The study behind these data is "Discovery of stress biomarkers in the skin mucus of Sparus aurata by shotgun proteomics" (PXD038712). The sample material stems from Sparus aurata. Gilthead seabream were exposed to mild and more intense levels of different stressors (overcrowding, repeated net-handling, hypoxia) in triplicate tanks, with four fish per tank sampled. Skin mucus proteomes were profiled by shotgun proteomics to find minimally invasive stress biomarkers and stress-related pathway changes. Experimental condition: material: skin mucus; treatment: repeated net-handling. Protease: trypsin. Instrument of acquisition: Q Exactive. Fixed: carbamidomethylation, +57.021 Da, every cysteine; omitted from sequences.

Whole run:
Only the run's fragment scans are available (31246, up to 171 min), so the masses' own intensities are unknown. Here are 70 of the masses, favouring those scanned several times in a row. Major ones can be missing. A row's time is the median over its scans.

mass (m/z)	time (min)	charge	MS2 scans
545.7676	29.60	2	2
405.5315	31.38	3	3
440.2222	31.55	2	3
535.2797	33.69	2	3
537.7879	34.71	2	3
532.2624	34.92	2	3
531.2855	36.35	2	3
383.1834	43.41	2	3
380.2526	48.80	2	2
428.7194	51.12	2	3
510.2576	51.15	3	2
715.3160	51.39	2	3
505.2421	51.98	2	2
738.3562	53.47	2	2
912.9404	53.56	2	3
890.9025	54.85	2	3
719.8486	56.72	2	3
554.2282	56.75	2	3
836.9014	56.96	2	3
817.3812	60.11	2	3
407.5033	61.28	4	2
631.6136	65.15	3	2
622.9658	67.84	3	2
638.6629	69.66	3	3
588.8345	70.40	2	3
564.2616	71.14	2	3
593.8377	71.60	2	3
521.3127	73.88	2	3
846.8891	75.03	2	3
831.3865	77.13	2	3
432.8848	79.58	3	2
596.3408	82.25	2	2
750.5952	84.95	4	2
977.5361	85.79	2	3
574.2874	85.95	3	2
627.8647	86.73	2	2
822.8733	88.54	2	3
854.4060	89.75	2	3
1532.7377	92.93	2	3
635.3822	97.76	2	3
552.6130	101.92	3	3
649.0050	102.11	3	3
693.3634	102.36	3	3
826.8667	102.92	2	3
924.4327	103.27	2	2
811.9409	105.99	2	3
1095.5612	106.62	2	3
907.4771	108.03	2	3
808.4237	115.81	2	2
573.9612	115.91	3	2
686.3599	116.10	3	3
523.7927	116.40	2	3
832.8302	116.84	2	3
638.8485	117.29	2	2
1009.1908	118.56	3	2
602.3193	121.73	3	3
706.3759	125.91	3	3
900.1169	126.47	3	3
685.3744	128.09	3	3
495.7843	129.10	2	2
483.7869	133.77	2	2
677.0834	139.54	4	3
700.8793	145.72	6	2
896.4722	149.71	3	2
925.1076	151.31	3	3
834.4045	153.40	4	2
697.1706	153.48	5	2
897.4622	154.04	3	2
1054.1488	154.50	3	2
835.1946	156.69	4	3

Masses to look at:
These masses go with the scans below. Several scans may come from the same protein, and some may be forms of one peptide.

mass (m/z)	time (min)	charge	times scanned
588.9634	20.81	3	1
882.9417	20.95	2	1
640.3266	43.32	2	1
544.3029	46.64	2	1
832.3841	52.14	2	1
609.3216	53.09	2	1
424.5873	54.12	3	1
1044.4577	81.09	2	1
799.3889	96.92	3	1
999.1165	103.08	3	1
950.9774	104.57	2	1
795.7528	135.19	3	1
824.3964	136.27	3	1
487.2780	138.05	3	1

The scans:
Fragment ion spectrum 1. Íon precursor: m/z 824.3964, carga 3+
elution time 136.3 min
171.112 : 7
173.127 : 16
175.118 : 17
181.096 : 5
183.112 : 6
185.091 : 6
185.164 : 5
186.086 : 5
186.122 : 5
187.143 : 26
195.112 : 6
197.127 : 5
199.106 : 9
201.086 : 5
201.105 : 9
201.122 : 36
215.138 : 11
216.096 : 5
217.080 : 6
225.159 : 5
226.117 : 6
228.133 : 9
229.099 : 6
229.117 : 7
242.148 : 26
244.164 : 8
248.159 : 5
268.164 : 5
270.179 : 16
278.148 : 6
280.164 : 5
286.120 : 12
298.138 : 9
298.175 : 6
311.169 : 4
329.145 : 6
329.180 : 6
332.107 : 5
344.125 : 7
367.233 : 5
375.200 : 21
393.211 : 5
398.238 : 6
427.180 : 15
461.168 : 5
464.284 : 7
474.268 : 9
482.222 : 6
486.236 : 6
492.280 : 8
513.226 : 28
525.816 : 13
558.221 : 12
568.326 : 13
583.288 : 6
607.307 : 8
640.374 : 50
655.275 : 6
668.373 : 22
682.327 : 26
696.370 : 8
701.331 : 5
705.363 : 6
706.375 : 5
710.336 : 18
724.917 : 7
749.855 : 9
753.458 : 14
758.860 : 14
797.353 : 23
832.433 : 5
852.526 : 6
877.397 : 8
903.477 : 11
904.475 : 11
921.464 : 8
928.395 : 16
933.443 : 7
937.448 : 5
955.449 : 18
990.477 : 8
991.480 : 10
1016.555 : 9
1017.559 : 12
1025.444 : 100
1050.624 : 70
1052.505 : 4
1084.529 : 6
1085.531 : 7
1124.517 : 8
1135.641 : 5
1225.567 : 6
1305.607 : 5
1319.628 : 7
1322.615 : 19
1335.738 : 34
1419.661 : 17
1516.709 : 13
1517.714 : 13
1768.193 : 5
Labelled peaks:
ion	m/z
y1+	175.118
b3+	270.179
int. PTV-H2O	280.164
int. PAE	298.138
int. PTV	298.175
int. PMD	344.125
int. PPPT	393.211
b4+	398.238
int. PAEE	427.180
int. AEEM	461.168
int. PPPTV	492.280
y8++	513.226
int. PAEEM	558.221
int. PAEEMP	655.275
y5+	682.327
y12-H2O++	701.331
y12++	710.336
y13-H2O++	749.855
y13++	758.860
y6+	797.353
y7+	928.395
b9-H2O+	937.448
b9+	955.449
y8+	1025.444
b10+	1052.505
y9+	1124.517
y10+	1225.567
y11+	1322.615
y12+	1419.661
y13+	1516.709
y13+ iso1	1517.714
ID: GVIQPAEEMPPPTVPMDYSWAR, probability 99%
Likely also present: SEDANLIASLQDELK/2 at m/z 823.42, with b2+ 217.080, b3+ 332.107, y7+ 832.433, y8+ 903.477, y9+ 1016.555

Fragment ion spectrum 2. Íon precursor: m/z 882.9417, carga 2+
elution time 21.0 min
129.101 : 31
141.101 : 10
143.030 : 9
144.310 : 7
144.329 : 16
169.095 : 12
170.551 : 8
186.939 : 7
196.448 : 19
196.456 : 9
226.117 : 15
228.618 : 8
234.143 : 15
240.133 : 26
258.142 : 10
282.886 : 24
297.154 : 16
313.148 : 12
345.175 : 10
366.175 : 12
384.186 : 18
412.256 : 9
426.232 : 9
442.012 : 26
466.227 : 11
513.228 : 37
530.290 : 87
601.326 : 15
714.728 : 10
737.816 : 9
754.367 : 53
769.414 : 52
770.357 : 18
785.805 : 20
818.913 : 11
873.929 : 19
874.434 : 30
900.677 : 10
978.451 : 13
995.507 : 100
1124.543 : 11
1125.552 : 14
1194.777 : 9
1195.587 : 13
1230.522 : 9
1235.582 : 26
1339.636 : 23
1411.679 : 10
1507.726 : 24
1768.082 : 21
Labelled peaks:
ion	m/z
y1-H2O+	129.101
int. PA-CO	141.101
int. PA	169.095
int. PAG	226.117
y2+	234.143
b2-H2O+	240.133
b2+	258.142
int. PAQ	297.154
int. PAGS	313.148
y3-NH3+	345.175
int. PAQS	384.186
b4+	426.232
b5-NH3+	466.227
int. PAGSAE	513.228
y5+	530.290
y6+	601.326
y16++	754.367
y8+	769.414
b8+	770.357
precursor-H2O++	873.929
precursor-H2O++ iso1	874.434
b10-H2O+	978.451
y10+	995.507
y11+	1124.543
y11+ iso1	1125.552
y12+	1195.587
b13+	1235.582
y14+	1339.636
y16+	1507.726
ID: EKPAGSAEPEPAAPAQSK, probability 99%

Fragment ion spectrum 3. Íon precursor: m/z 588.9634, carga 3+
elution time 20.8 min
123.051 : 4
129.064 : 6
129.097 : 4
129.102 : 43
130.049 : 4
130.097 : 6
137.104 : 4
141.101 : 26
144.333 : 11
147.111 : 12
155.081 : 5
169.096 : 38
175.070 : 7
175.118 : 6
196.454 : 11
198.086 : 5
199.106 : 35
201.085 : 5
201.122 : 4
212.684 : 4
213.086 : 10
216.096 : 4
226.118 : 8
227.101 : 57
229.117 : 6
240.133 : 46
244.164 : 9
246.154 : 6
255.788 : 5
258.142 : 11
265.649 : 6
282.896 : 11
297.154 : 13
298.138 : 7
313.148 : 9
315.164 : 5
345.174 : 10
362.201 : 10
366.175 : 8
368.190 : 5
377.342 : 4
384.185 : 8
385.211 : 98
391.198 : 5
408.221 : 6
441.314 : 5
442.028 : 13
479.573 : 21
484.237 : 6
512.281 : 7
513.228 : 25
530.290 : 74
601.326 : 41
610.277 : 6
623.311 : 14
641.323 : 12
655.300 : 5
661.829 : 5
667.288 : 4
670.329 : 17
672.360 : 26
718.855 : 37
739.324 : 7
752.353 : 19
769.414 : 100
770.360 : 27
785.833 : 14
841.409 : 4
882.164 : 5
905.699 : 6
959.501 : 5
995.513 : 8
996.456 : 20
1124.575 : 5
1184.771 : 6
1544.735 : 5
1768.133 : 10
The same neutral mass as scan 2, in a different charge state and at about the same time. Shared peaks include scan 2's b2+, b8+, y5+, y6+, y8+ and y10+.
Labelled peaks:
ion	m/z
int. AG	129.064
y1-H2O+	129.102
y1+	147.111
b3-H2O++	169.096
int. QS-H2O	198.086
int. EP-CO	199.106
int. AE	201.085
int. QS	216.096
int. PAG	226.118
int. EP	227.101
b2-H2O+	240.133
b2+	258.142
y5++	265.649
int. PAQ	297.154
int. AEP	298.138
int. PAGS	313.148
y3-NH3+	345.174
y3+	362.201
int. APAQ	368.190
int. PAQS	384.185
y8++	385.211
b4-H2O+	408.221
y5-H2O+	512.281
int. PAGSAE	513.228
y5+	530.290
y6+	601.326
b7-H2O+	623.311
b7+	641.323
y14++	670.329
y7+	672.360
b8-H2O+	752.353
y8+	769.414
b8+	770.360
y10+	995.513
b10+	996.456
ID: EKPAGSAEPEPAAPAQSK, probability 99%

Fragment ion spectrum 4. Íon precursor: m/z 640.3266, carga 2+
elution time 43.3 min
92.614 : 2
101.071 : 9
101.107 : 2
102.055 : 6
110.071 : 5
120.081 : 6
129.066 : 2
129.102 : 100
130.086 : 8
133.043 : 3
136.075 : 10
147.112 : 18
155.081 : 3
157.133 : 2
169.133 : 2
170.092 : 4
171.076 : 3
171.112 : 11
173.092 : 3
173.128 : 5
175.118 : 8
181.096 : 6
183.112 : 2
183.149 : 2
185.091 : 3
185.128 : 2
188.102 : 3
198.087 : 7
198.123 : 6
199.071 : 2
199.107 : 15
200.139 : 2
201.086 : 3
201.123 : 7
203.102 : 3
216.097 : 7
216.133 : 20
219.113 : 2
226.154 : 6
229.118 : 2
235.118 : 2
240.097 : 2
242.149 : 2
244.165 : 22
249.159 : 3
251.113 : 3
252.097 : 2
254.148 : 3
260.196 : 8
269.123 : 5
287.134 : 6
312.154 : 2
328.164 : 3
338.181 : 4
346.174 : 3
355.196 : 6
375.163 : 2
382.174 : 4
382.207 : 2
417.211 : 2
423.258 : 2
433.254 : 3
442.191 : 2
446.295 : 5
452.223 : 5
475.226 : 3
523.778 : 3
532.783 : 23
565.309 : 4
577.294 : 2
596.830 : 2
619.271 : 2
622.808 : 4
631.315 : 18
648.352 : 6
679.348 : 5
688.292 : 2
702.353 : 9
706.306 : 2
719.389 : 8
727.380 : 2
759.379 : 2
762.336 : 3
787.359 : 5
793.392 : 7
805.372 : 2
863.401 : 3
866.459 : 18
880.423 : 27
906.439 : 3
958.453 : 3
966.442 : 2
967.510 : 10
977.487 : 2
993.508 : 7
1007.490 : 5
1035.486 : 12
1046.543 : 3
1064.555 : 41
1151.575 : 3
Labelled peaks:
ion	m/z
a1+	101.071
imm. Y	136.075
y1+	175.118
a2+	188.102
b2-H2O+	198.087
b2-NH3+	199.071
b2+	216.097
b3-H2O+	269.123
b3+	287.134
y2+	338.181
b4-H2O+	382.207
y3+	452.223
y4+	565.309
precursor-H2O++	631.315
y5+	679.348
y6+	793.392
y7-NH3+	863.401
y7+	880.423
y8+	993.508
y9-H2O+	1046.543
y10+	1151.575
ID: QSALSNNLNYR, probability 90%
Likely also present: SKPTFASDSVLK/2 at m/z 640.35, with y1+ 147.112, b2+ 216.133, y2+ 260.196, y4+ 446.295, y6+ 648.352, y7+ 719.389, y8+ 866.459, y9+ 967.510, y10+ 1064.555

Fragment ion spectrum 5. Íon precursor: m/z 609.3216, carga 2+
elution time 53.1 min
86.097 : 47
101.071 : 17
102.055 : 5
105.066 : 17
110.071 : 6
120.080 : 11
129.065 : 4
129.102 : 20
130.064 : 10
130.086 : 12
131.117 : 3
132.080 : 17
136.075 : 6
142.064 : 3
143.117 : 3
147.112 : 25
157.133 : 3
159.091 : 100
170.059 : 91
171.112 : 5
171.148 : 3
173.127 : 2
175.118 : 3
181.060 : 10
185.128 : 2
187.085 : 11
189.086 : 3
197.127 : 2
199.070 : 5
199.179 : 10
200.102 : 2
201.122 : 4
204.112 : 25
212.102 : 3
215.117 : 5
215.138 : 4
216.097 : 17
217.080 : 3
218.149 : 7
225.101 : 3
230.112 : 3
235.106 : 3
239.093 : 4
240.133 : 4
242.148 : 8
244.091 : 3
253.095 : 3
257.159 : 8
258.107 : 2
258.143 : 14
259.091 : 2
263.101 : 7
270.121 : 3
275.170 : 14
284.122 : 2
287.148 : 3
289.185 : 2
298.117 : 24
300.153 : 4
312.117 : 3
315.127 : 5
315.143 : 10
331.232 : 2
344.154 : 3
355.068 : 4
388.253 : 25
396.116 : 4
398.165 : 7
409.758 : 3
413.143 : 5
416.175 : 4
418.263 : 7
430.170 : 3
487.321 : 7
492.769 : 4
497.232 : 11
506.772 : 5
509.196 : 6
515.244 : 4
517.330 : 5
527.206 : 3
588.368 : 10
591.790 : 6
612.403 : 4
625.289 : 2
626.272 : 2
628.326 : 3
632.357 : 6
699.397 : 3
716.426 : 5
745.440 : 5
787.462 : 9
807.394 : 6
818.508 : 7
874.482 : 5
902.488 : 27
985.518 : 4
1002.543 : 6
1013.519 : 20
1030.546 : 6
Labelled peaks:
ion	m/z
imm. L/I	86.097
imm. Q	101.071
imm. E	102.055
y1-H2O+	129.102
y1-NH3+	130.086
y1+	147.112
b2-NH3+	199.070
y2-NH3+	201.122
b2+	216.097
y2+	218.149
y3+	331.232
b3+	344.154
y4+	418.263
y9-H2O++	492.769
y5+	517.330
y6+	632.357
y7+	745.440
y8+	874.482
y9-NH3+	985.518
y9+	1002.543
ID: SQQELDVSLAK, probability 99%
Likely also present: WQDAQTVLQK/2 at m/z 608.82, with y2+ 275.170, b2+ 315.143, y3+ 388.253, b3+ 430.170, y4+ 487.321, y5+ 588.368, y6+ 716.426, y7+ 787.462, y8+ 902.488, y9+ 1030.546

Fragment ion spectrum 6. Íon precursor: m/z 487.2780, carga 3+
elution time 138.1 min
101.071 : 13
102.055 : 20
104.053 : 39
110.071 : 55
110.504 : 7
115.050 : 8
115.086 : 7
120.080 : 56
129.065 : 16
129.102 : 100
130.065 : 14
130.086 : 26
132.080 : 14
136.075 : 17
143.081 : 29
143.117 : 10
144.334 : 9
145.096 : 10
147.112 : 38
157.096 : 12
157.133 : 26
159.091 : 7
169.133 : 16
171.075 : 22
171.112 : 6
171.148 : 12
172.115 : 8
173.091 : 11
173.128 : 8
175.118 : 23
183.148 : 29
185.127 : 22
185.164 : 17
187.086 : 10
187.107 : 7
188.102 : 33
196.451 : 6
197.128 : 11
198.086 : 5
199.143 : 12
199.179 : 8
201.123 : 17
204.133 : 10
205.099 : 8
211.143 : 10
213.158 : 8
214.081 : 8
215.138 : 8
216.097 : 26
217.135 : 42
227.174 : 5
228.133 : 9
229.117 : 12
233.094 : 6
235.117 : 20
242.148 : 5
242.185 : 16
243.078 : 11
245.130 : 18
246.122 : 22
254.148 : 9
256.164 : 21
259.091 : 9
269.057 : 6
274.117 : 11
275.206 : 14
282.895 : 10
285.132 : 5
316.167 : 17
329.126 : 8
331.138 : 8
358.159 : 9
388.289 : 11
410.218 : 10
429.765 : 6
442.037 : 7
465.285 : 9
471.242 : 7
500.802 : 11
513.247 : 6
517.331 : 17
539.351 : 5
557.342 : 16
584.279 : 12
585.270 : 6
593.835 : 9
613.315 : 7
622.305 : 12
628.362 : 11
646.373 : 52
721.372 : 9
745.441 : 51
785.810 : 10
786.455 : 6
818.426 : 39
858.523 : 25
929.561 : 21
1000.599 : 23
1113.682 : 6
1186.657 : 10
Labelled peaks:
ion	m/z
imm. E	102.055
imm. M	104.053
y1-H2O+	129.102
y1-NH3+	130.086
y1+	147.112
a2+	188.102
b2-H2O+	198.086
b2+	216.097
int. LAA	256.164
y2+	275.206
int. MLA	316.167
b3-H2O+	329.126
int. VEE	358.159
y3+	388.289
y7++	429.765
y8++	465.285
int. LVEE	471.242
y9++	500.802
b5-H2O+	513.247
y4+	517.331
y10++	557.342
b6-H2O+	584.279
b6-NH3+	585.270
y5-H2O+	628.362
y5+	646.373
y6+	745.441
y7+	858.523
y8+	929.561
y9+	1000.599
y10+	1113.682
ID: NTMLAALVEELKK, probability 99%

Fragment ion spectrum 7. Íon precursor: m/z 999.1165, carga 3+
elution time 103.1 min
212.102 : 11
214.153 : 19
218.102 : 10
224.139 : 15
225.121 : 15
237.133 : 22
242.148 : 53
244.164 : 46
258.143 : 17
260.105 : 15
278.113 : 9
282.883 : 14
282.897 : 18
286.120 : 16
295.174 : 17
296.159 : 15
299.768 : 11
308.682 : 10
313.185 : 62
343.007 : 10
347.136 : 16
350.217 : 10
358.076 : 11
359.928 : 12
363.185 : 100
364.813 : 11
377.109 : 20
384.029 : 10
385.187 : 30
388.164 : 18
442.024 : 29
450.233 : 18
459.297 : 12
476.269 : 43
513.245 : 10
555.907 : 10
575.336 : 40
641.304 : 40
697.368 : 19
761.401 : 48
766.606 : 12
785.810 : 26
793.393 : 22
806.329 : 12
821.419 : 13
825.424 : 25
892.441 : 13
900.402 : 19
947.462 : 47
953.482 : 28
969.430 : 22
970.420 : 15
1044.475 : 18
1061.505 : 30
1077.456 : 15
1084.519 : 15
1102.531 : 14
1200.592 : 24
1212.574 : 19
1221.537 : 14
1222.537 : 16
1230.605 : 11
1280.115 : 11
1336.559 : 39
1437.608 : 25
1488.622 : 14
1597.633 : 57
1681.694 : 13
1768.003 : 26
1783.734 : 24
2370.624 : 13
Labelled peaks:
ion	m/z
a2+	214.153
b2-H2O+	224.139
b2-NH3+	225.121
b2+	242.148
y2-H2O+	258.143
int. QM	260.105
int. PGM	286.120
b3-H2O+	295.174
b3-NH3+	296.159
b3+	313.185
int. MQS	347.136
y3+	363.185
int. CTD	377.109
int. PGMV	385.187
int. QQM	388.164
b5-NH3+	450.233
y4+	476.269
int. PGMVQ	513.245
y5+	575.336
int. PGMVQQ	641.304
b7+	697.368
y7+	761.401
b8+	825.424
y9+	947.462
b9+	953.482
y10-NH3+	1044.475
y10+	1061.505
b10+	1084.519
b11+	1212.574
y11+	1221.537
y11+ iso1	1222.537
y12+	1336.559
y13+	1437.608
y14+	1597.633
y16+	1783.734
ID: QLAPGMVQQMQSVCTDCNGEGEVISEK, probability 99%

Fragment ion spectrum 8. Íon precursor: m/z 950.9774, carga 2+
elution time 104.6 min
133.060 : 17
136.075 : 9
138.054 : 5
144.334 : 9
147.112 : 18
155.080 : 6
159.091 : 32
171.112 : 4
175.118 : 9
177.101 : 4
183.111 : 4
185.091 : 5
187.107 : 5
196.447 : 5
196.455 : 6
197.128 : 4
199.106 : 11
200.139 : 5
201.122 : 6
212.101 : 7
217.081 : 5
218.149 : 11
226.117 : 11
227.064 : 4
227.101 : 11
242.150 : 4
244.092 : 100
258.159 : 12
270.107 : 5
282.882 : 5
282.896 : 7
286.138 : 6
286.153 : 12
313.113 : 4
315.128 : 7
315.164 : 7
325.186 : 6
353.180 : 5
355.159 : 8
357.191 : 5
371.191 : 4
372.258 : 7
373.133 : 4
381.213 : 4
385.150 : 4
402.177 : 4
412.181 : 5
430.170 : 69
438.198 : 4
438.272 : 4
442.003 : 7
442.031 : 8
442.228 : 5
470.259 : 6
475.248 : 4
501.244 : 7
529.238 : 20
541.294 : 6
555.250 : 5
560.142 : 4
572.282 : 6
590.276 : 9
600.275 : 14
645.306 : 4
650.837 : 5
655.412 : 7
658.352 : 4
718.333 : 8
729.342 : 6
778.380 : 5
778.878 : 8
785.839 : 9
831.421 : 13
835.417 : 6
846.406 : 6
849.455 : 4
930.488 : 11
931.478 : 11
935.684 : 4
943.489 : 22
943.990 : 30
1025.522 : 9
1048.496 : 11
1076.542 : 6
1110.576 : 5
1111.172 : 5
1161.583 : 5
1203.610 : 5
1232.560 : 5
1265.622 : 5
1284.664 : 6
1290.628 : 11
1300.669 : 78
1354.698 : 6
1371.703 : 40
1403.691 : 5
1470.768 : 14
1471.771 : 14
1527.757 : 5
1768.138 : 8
Labelled peaks:
ion	m/z
y1+	147.112
imm. W	159.091
int. VA	171.112
int. PS	185.091
int. SV	187.107
y2-H2O+	200.139
y2-NH3+	201.122
y2+	218.149
b2-NH3+	227.064
int. LQ	242.150
b2+	244.092
int. WV-CO	258.159
int. WV	286.153
int. WVA	357.191
int. PSSV	371.191
int. QDE	373.133
a3+	402.177
b3+	430.170
int. PSSVV	470.259
y5+	475.248
a4+	501.244
b4+	529.238
a5+	572.282
y6+	590.276
b5+	600.275
y13++	650.837
y7+	718.333
y8+	831.421
y9+	930.488
y12+	1203.610
y13+	1300.669
y14+	1371.703
y15+	1470.768
y15+ iso1	1471.771
ID: DQWVAPSSVVLQDEGAAK selected as M+1, probability 99%

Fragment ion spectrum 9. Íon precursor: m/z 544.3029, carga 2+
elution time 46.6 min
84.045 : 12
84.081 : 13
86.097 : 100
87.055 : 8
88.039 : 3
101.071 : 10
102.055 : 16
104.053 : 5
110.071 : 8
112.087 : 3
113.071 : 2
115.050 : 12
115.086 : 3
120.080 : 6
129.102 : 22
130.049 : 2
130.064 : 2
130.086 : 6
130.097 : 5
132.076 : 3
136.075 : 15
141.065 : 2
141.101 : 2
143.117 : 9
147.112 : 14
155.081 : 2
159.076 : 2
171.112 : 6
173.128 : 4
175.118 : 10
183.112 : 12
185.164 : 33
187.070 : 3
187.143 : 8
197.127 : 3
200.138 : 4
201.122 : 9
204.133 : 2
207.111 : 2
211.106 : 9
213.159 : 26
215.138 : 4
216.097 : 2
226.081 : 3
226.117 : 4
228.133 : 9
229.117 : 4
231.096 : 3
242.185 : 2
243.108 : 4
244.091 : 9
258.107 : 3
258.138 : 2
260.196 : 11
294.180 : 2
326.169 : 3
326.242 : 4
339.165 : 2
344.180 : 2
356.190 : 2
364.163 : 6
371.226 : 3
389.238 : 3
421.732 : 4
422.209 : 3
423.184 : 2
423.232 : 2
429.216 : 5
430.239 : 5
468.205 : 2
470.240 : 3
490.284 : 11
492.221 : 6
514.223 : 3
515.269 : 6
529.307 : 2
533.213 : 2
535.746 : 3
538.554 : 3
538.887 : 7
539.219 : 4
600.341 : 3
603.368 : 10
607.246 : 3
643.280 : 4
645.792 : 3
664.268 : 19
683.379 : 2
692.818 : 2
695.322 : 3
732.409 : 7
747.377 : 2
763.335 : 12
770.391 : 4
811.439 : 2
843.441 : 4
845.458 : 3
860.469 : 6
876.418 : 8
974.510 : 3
Labelled peaks:
ion	m/z
imm. E-H2O	84.045
imm. K-NH3	84.081
imm. L/I	86.097
imm. N	87.055
imm. Q	101.071
imm. E	102.055
y1-H2O+	129.102
y1-NH3+	130.086
y1+	147.112
a2+	200.138
b2-NH3+	211.106
b2+	228.133
y2-H2O+	242.185
y2+	260.196
int. EIT-H2O	326.169
b3-NH3+	339.165
int. EIT	344.180
b3+	356.190
y3-H2O+	371.226
y3+	389.238
y7-H2O++	421.732
b4-NH3+	468.205
y4+	490.284
y5+	603.368
y6+	732.409
y7-NH3+	843.441
y7+	860.469
y8+	974.510
ID: LNQEITELK, probability 99%
Likely also present: TLQM(+15.99)AVSAPR/2 at m/z 545.29, with y1+ 175.118, b2+ 215.138, y4+ 430.239, y5+ 529.307, y6+ 600.341, y7+ 747.377

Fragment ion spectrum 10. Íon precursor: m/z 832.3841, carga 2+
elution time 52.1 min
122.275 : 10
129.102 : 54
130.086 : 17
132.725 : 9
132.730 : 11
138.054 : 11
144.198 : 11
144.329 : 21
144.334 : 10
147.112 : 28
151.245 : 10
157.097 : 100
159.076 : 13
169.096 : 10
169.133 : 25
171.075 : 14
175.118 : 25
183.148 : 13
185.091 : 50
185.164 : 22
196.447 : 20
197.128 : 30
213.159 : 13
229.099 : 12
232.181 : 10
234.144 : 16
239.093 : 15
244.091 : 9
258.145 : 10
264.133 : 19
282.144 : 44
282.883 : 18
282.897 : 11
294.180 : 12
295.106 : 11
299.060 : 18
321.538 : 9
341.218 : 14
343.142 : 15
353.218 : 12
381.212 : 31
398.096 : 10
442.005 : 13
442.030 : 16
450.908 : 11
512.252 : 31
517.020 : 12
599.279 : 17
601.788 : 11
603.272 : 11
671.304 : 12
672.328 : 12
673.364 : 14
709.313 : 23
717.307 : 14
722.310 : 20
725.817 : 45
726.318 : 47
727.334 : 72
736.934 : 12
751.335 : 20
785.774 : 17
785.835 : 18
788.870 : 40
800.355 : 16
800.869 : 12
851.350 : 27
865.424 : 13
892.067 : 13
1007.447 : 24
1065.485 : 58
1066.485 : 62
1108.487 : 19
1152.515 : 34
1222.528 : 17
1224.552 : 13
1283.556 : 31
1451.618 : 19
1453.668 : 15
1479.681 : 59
Labelled peaks:
ion	m/z
y1-H2O+	129.102
y1-NH3+	130.086
y1+	147.112
a2+	157.097
b2+	185.091
y2+	234.144
b3-H2O+	264.133
b3+	282.144
int. PPV	294.180
a4+	353.218
b4+	381.212
b5+	512.252
b6+	599.279
y6+	709.313
y15++	788.870
y10+	1065.485
y10+ iso1	1066.485
y11+	1152.515
y12+	1283.556
y14+	1479.681
ID: SPPVMSPSTATQMDSK, probability 99%
Likely also present: VLPMNTGVEGGETACK/2 at m/z 831.90, with b2+ 213.159, y7+ 722.310, y8+ 851.350, y10+ 1007.447, y11+ 1108.487, y12+ 1222.528

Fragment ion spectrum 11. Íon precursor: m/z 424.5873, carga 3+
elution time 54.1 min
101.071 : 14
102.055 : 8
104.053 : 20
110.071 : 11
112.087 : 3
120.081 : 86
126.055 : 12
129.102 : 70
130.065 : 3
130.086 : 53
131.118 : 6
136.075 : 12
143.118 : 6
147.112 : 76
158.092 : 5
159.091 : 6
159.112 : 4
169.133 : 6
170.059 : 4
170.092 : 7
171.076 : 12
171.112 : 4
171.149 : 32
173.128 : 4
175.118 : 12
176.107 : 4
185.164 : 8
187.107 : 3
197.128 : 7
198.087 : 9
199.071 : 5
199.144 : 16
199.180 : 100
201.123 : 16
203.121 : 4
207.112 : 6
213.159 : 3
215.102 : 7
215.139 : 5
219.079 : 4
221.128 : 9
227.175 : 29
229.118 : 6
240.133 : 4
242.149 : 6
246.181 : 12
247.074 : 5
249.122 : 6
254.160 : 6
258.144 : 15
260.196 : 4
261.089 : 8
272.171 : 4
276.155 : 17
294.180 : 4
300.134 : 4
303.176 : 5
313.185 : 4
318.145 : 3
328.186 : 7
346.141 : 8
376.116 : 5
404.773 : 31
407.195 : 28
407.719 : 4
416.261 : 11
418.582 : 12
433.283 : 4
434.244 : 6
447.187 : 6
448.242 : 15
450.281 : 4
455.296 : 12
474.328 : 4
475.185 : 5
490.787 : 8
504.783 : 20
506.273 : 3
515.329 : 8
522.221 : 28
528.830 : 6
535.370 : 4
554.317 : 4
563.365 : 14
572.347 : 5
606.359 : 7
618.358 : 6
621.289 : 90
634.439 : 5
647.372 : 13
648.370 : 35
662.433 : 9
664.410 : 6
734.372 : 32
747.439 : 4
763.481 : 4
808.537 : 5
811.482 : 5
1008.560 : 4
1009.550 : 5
Labelled peaks:
ion	m/z
a1+	101.071
imm. R-NH3	112.087
imm. F	120.081
y1-H2O+	129.102
y1-NH3+	130.086
y1+	147.112
b2-H2O+	198.087
b2-NH3+	199.071
y2+	246.181
b3-NH3+	346.141
y7++	404.773
precursor-H2O+++	418.582
b4-NH3+	447.187
b8-H2O++	448.242
int. PRPV	450.281
y8++	455.296
b9-H2O++	504.783
y9++	528.830
b10-H2O++	554.317
int. PRPVL	563.365
y10++	572.347
int. PRPVLV	662.433
y7+	808.537
b9-H2O+	1008.560
b9-NH3+	1009.550
ID: QSFTPRPVLVK, probability 99%

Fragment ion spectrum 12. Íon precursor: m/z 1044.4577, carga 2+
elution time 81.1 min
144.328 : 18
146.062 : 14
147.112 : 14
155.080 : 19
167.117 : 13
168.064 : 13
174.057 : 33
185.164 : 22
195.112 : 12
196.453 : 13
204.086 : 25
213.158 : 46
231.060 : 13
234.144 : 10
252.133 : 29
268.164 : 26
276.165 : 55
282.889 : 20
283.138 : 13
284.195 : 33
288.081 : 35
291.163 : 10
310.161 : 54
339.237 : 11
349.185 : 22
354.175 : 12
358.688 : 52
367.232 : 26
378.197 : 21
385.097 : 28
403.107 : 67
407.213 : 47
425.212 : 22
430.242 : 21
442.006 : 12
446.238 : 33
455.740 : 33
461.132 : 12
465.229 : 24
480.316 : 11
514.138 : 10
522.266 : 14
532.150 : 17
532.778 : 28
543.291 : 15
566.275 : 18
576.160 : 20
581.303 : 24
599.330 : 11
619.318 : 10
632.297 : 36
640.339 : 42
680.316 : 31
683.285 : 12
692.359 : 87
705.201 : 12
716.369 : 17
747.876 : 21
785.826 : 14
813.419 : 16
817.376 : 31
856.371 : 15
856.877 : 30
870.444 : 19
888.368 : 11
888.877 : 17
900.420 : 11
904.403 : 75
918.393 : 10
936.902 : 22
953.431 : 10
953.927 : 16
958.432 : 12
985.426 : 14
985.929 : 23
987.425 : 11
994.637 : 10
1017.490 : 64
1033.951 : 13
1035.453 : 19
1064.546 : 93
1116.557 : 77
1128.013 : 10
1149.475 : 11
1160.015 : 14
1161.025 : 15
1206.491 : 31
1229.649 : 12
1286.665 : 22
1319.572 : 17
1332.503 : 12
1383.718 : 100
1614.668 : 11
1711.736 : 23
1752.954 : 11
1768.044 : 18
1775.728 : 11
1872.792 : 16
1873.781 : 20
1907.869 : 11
Labelled peaks:
ion	m/z
a1+	146.062
y1+	147.112
b1+	174.057
y2+	234.144
int. PGI	268.164
int. DDG	288.081
y3+	291.163
int. PGIV	367.232
y4+	378.197
int. DDGD	403.107
b4+	461.132
y5+	465.229
int. PGIVL	480.316
y6+	566.275
b5+	576.160
y7+	680.316
y14++	692.359
b6+	705.201
y15-H2O++	747.876
y8+	817.376
y18++	900.420
y9+	904.403
y10+	1017.490
precursor-H2O++	1035.453
y11+	1116.557
y12+	1229.649
y13+	1286.665
y14+	1383.718
ID: (+42.01)-MDDGDEPGIVLSHNTSSGSK, probability 90%

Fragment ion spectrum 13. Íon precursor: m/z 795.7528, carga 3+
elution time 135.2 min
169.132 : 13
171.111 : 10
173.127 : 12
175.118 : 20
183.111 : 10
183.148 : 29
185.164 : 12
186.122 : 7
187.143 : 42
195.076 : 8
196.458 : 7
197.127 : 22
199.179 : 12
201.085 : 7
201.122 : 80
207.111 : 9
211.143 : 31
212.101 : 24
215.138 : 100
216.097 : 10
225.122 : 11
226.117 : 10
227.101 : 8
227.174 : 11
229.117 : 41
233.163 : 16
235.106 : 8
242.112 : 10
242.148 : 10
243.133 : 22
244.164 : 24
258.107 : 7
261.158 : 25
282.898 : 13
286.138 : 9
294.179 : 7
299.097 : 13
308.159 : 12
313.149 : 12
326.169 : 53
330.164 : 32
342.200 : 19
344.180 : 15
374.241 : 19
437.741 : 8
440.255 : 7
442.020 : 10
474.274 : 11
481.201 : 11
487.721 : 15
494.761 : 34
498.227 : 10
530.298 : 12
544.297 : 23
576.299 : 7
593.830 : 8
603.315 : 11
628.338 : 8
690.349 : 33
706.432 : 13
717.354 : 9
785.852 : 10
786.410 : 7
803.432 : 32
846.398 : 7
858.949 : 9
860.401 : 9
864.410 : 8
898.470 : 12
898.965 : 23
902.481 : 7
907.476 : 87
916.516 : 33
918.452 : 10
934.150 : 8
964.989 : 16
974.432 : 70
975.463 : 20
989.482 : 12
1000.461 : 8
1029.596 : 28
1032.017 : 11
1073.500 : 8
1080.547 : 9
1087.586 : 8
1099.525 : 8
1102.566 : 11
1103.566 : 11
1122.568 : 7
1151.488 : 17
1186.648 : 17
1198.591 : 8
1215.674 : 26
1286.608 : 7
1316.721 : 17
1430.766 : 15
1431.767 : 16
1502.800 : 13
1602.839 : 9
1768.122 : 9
Labelled peaks:
ion	m/z
a2+	215.138
b2-H2O+	225.122
b2+	243.133
int. PNT	313.149
b3-H2O+	326.169
int. TLD	330.164
b3+	344.180
y4+	474.274
int. PNTAN	498.227
y5+	603.315
y6+	690.349
y7-NH3+	786.410
y7+	803.432
y15++	858.949
y16-H2O++	898.470
y16-NH3++	898.965
y16++	907.476
y8+	916.516
y17++	964.989
y9+	1029.596
y10+	1215.674
y11+	1316.721
y12+	1430.766
y12+ iso1	1431.767
y14+	1602.839
ID: EITLDPNTANTWLLLSEGNRK, probability 99%
Likely also present: DIPLIQVDAHNVVPCWEASPK/3 at m/z 796.74, with b2+ 229.117, y2+ 244.164, y6+ 717.354, y8+ 974.432, y9+ 1073.500, y11+ 1286.608

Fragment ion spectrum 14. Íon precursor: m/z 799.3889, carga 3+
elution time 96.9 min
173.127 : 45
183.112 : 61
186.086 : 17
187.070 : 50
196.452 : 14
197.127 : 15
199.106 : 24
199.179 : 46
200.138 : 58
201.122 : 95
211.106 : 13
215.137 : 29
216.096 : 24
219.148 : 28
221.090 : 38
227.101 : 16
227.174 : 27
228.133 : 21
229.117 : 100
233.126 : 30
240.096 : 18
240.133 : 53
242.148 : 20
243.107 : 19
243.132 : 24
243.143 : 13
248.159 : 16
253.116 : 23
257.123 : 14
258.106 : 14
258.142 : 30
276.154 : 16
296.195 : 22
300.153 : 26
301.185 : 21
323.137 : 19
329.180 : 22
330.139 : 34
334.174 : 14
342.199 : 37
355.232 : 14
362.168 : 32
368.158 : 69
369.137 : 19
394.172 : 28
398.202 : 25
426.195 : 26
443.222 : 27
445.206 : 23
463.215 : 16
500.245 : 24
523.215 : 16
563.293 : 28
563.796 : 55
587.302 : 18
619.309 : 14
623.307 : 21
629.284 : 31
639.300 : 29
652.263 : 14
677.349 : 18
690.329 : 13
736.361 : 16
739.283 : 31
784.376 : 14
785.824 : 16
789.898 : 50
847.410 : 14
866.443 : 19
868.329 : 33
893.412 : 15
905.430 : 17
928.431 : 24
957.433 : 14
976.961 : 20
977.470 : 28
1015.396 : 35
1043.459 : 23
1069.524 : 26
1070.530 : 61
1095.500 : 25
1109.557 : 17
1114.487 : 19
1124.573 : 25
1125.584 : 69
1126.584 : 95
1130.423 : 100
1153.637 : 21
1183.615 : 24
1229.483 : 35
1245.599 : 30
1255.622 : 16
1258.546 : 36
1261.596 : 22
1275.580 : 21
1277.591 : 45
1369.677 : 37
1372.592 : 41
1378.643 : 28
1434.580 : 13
Labelled peaks:
ion	m/z
a2+	199.179
b2+	227.174
y2-H2O+	258.142
y2+	276.154
b3+	355.232
y4+	500.245
y5+	629.284
y8+	928.431
y18++	957.433
y9+	1043.459
y10+	1114.487
y12+	1258.546
y13+	1372.592
ID: LLQQEVEAINGSADEAVEHSEK, probability 90%

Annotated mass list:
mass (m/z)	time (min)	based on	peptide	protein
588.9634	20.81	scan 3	EKPAGSAEPEPAAPAQSK	EIF3G
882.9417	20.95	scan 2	EKPAGSAEPEPAAPAQSK	EIF3G
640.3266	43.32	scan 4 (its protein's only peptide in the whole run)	QSALSNNLNYR	DIS3 (rests on one peptide)
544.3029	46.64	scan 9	LNQEITELK	a variant or close relative of Tripartite motif-containing protein 16-like (A0A671U8V9)
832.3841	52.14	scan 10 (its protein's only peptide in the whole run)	SPPVMSPSTATQMDSK	BCL9 (rests on one peptide)
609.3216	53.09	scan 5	SQQELDVSLAK	a variant or close relative of Tripartite motif-containing protein 16-like (A0A671U8V9)
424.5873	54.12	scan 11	QSFTPRPVLVK	a variant or close relative of Tripartite motif-containing protein 16-like (A0A671U8V9)
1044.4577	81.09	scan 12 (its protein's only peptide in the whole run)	(+42.01)-MDDGDEPGIVLSHNTSSGSK	RNF7 (rests on one peptide)
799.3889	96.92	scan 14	LLQQEVEAINGSADEAVEHSEK	a variant or close relative of Tripartite motif-containing protein 16-like (A0A671U8V9)
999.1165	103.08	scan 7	QLAPGMVQQMQSVCTDCNGEGEVISEK	DNAJA2
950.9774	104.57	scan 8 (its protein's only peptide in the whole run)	DQWVAPSSVVLQDEGAAK selected as M+1	DIS3 (rests on one peptide)
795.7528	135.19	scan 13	EITLDPNTANTWLLLSEGNRK	a variant or close relative of Tripartite motif-containing protein 16-like (A0A671U8V9)
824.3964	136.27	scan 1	GVIQPAEEMPPPTVPMDYSWAR	ACLY
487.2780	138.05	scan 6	NTMLAALVEELKK	a variant or close relative of Tripartite motif-containing protein 16-like (A0A671U8V9)

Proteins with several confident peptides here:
- Scans 4 and 8: 2 peptides of Exosome complex exonuclease RRP44 (DIS3, A0A671TU16). These scans cover residues 318-335 and 823-833 of its 966 residues.
- Scans 5, 6, 9, 11, 13 and 14: 6 peptides of Tripartite motif-containing protein 16-like (LOC115581352, A0A671U8V9) or of its close relatives.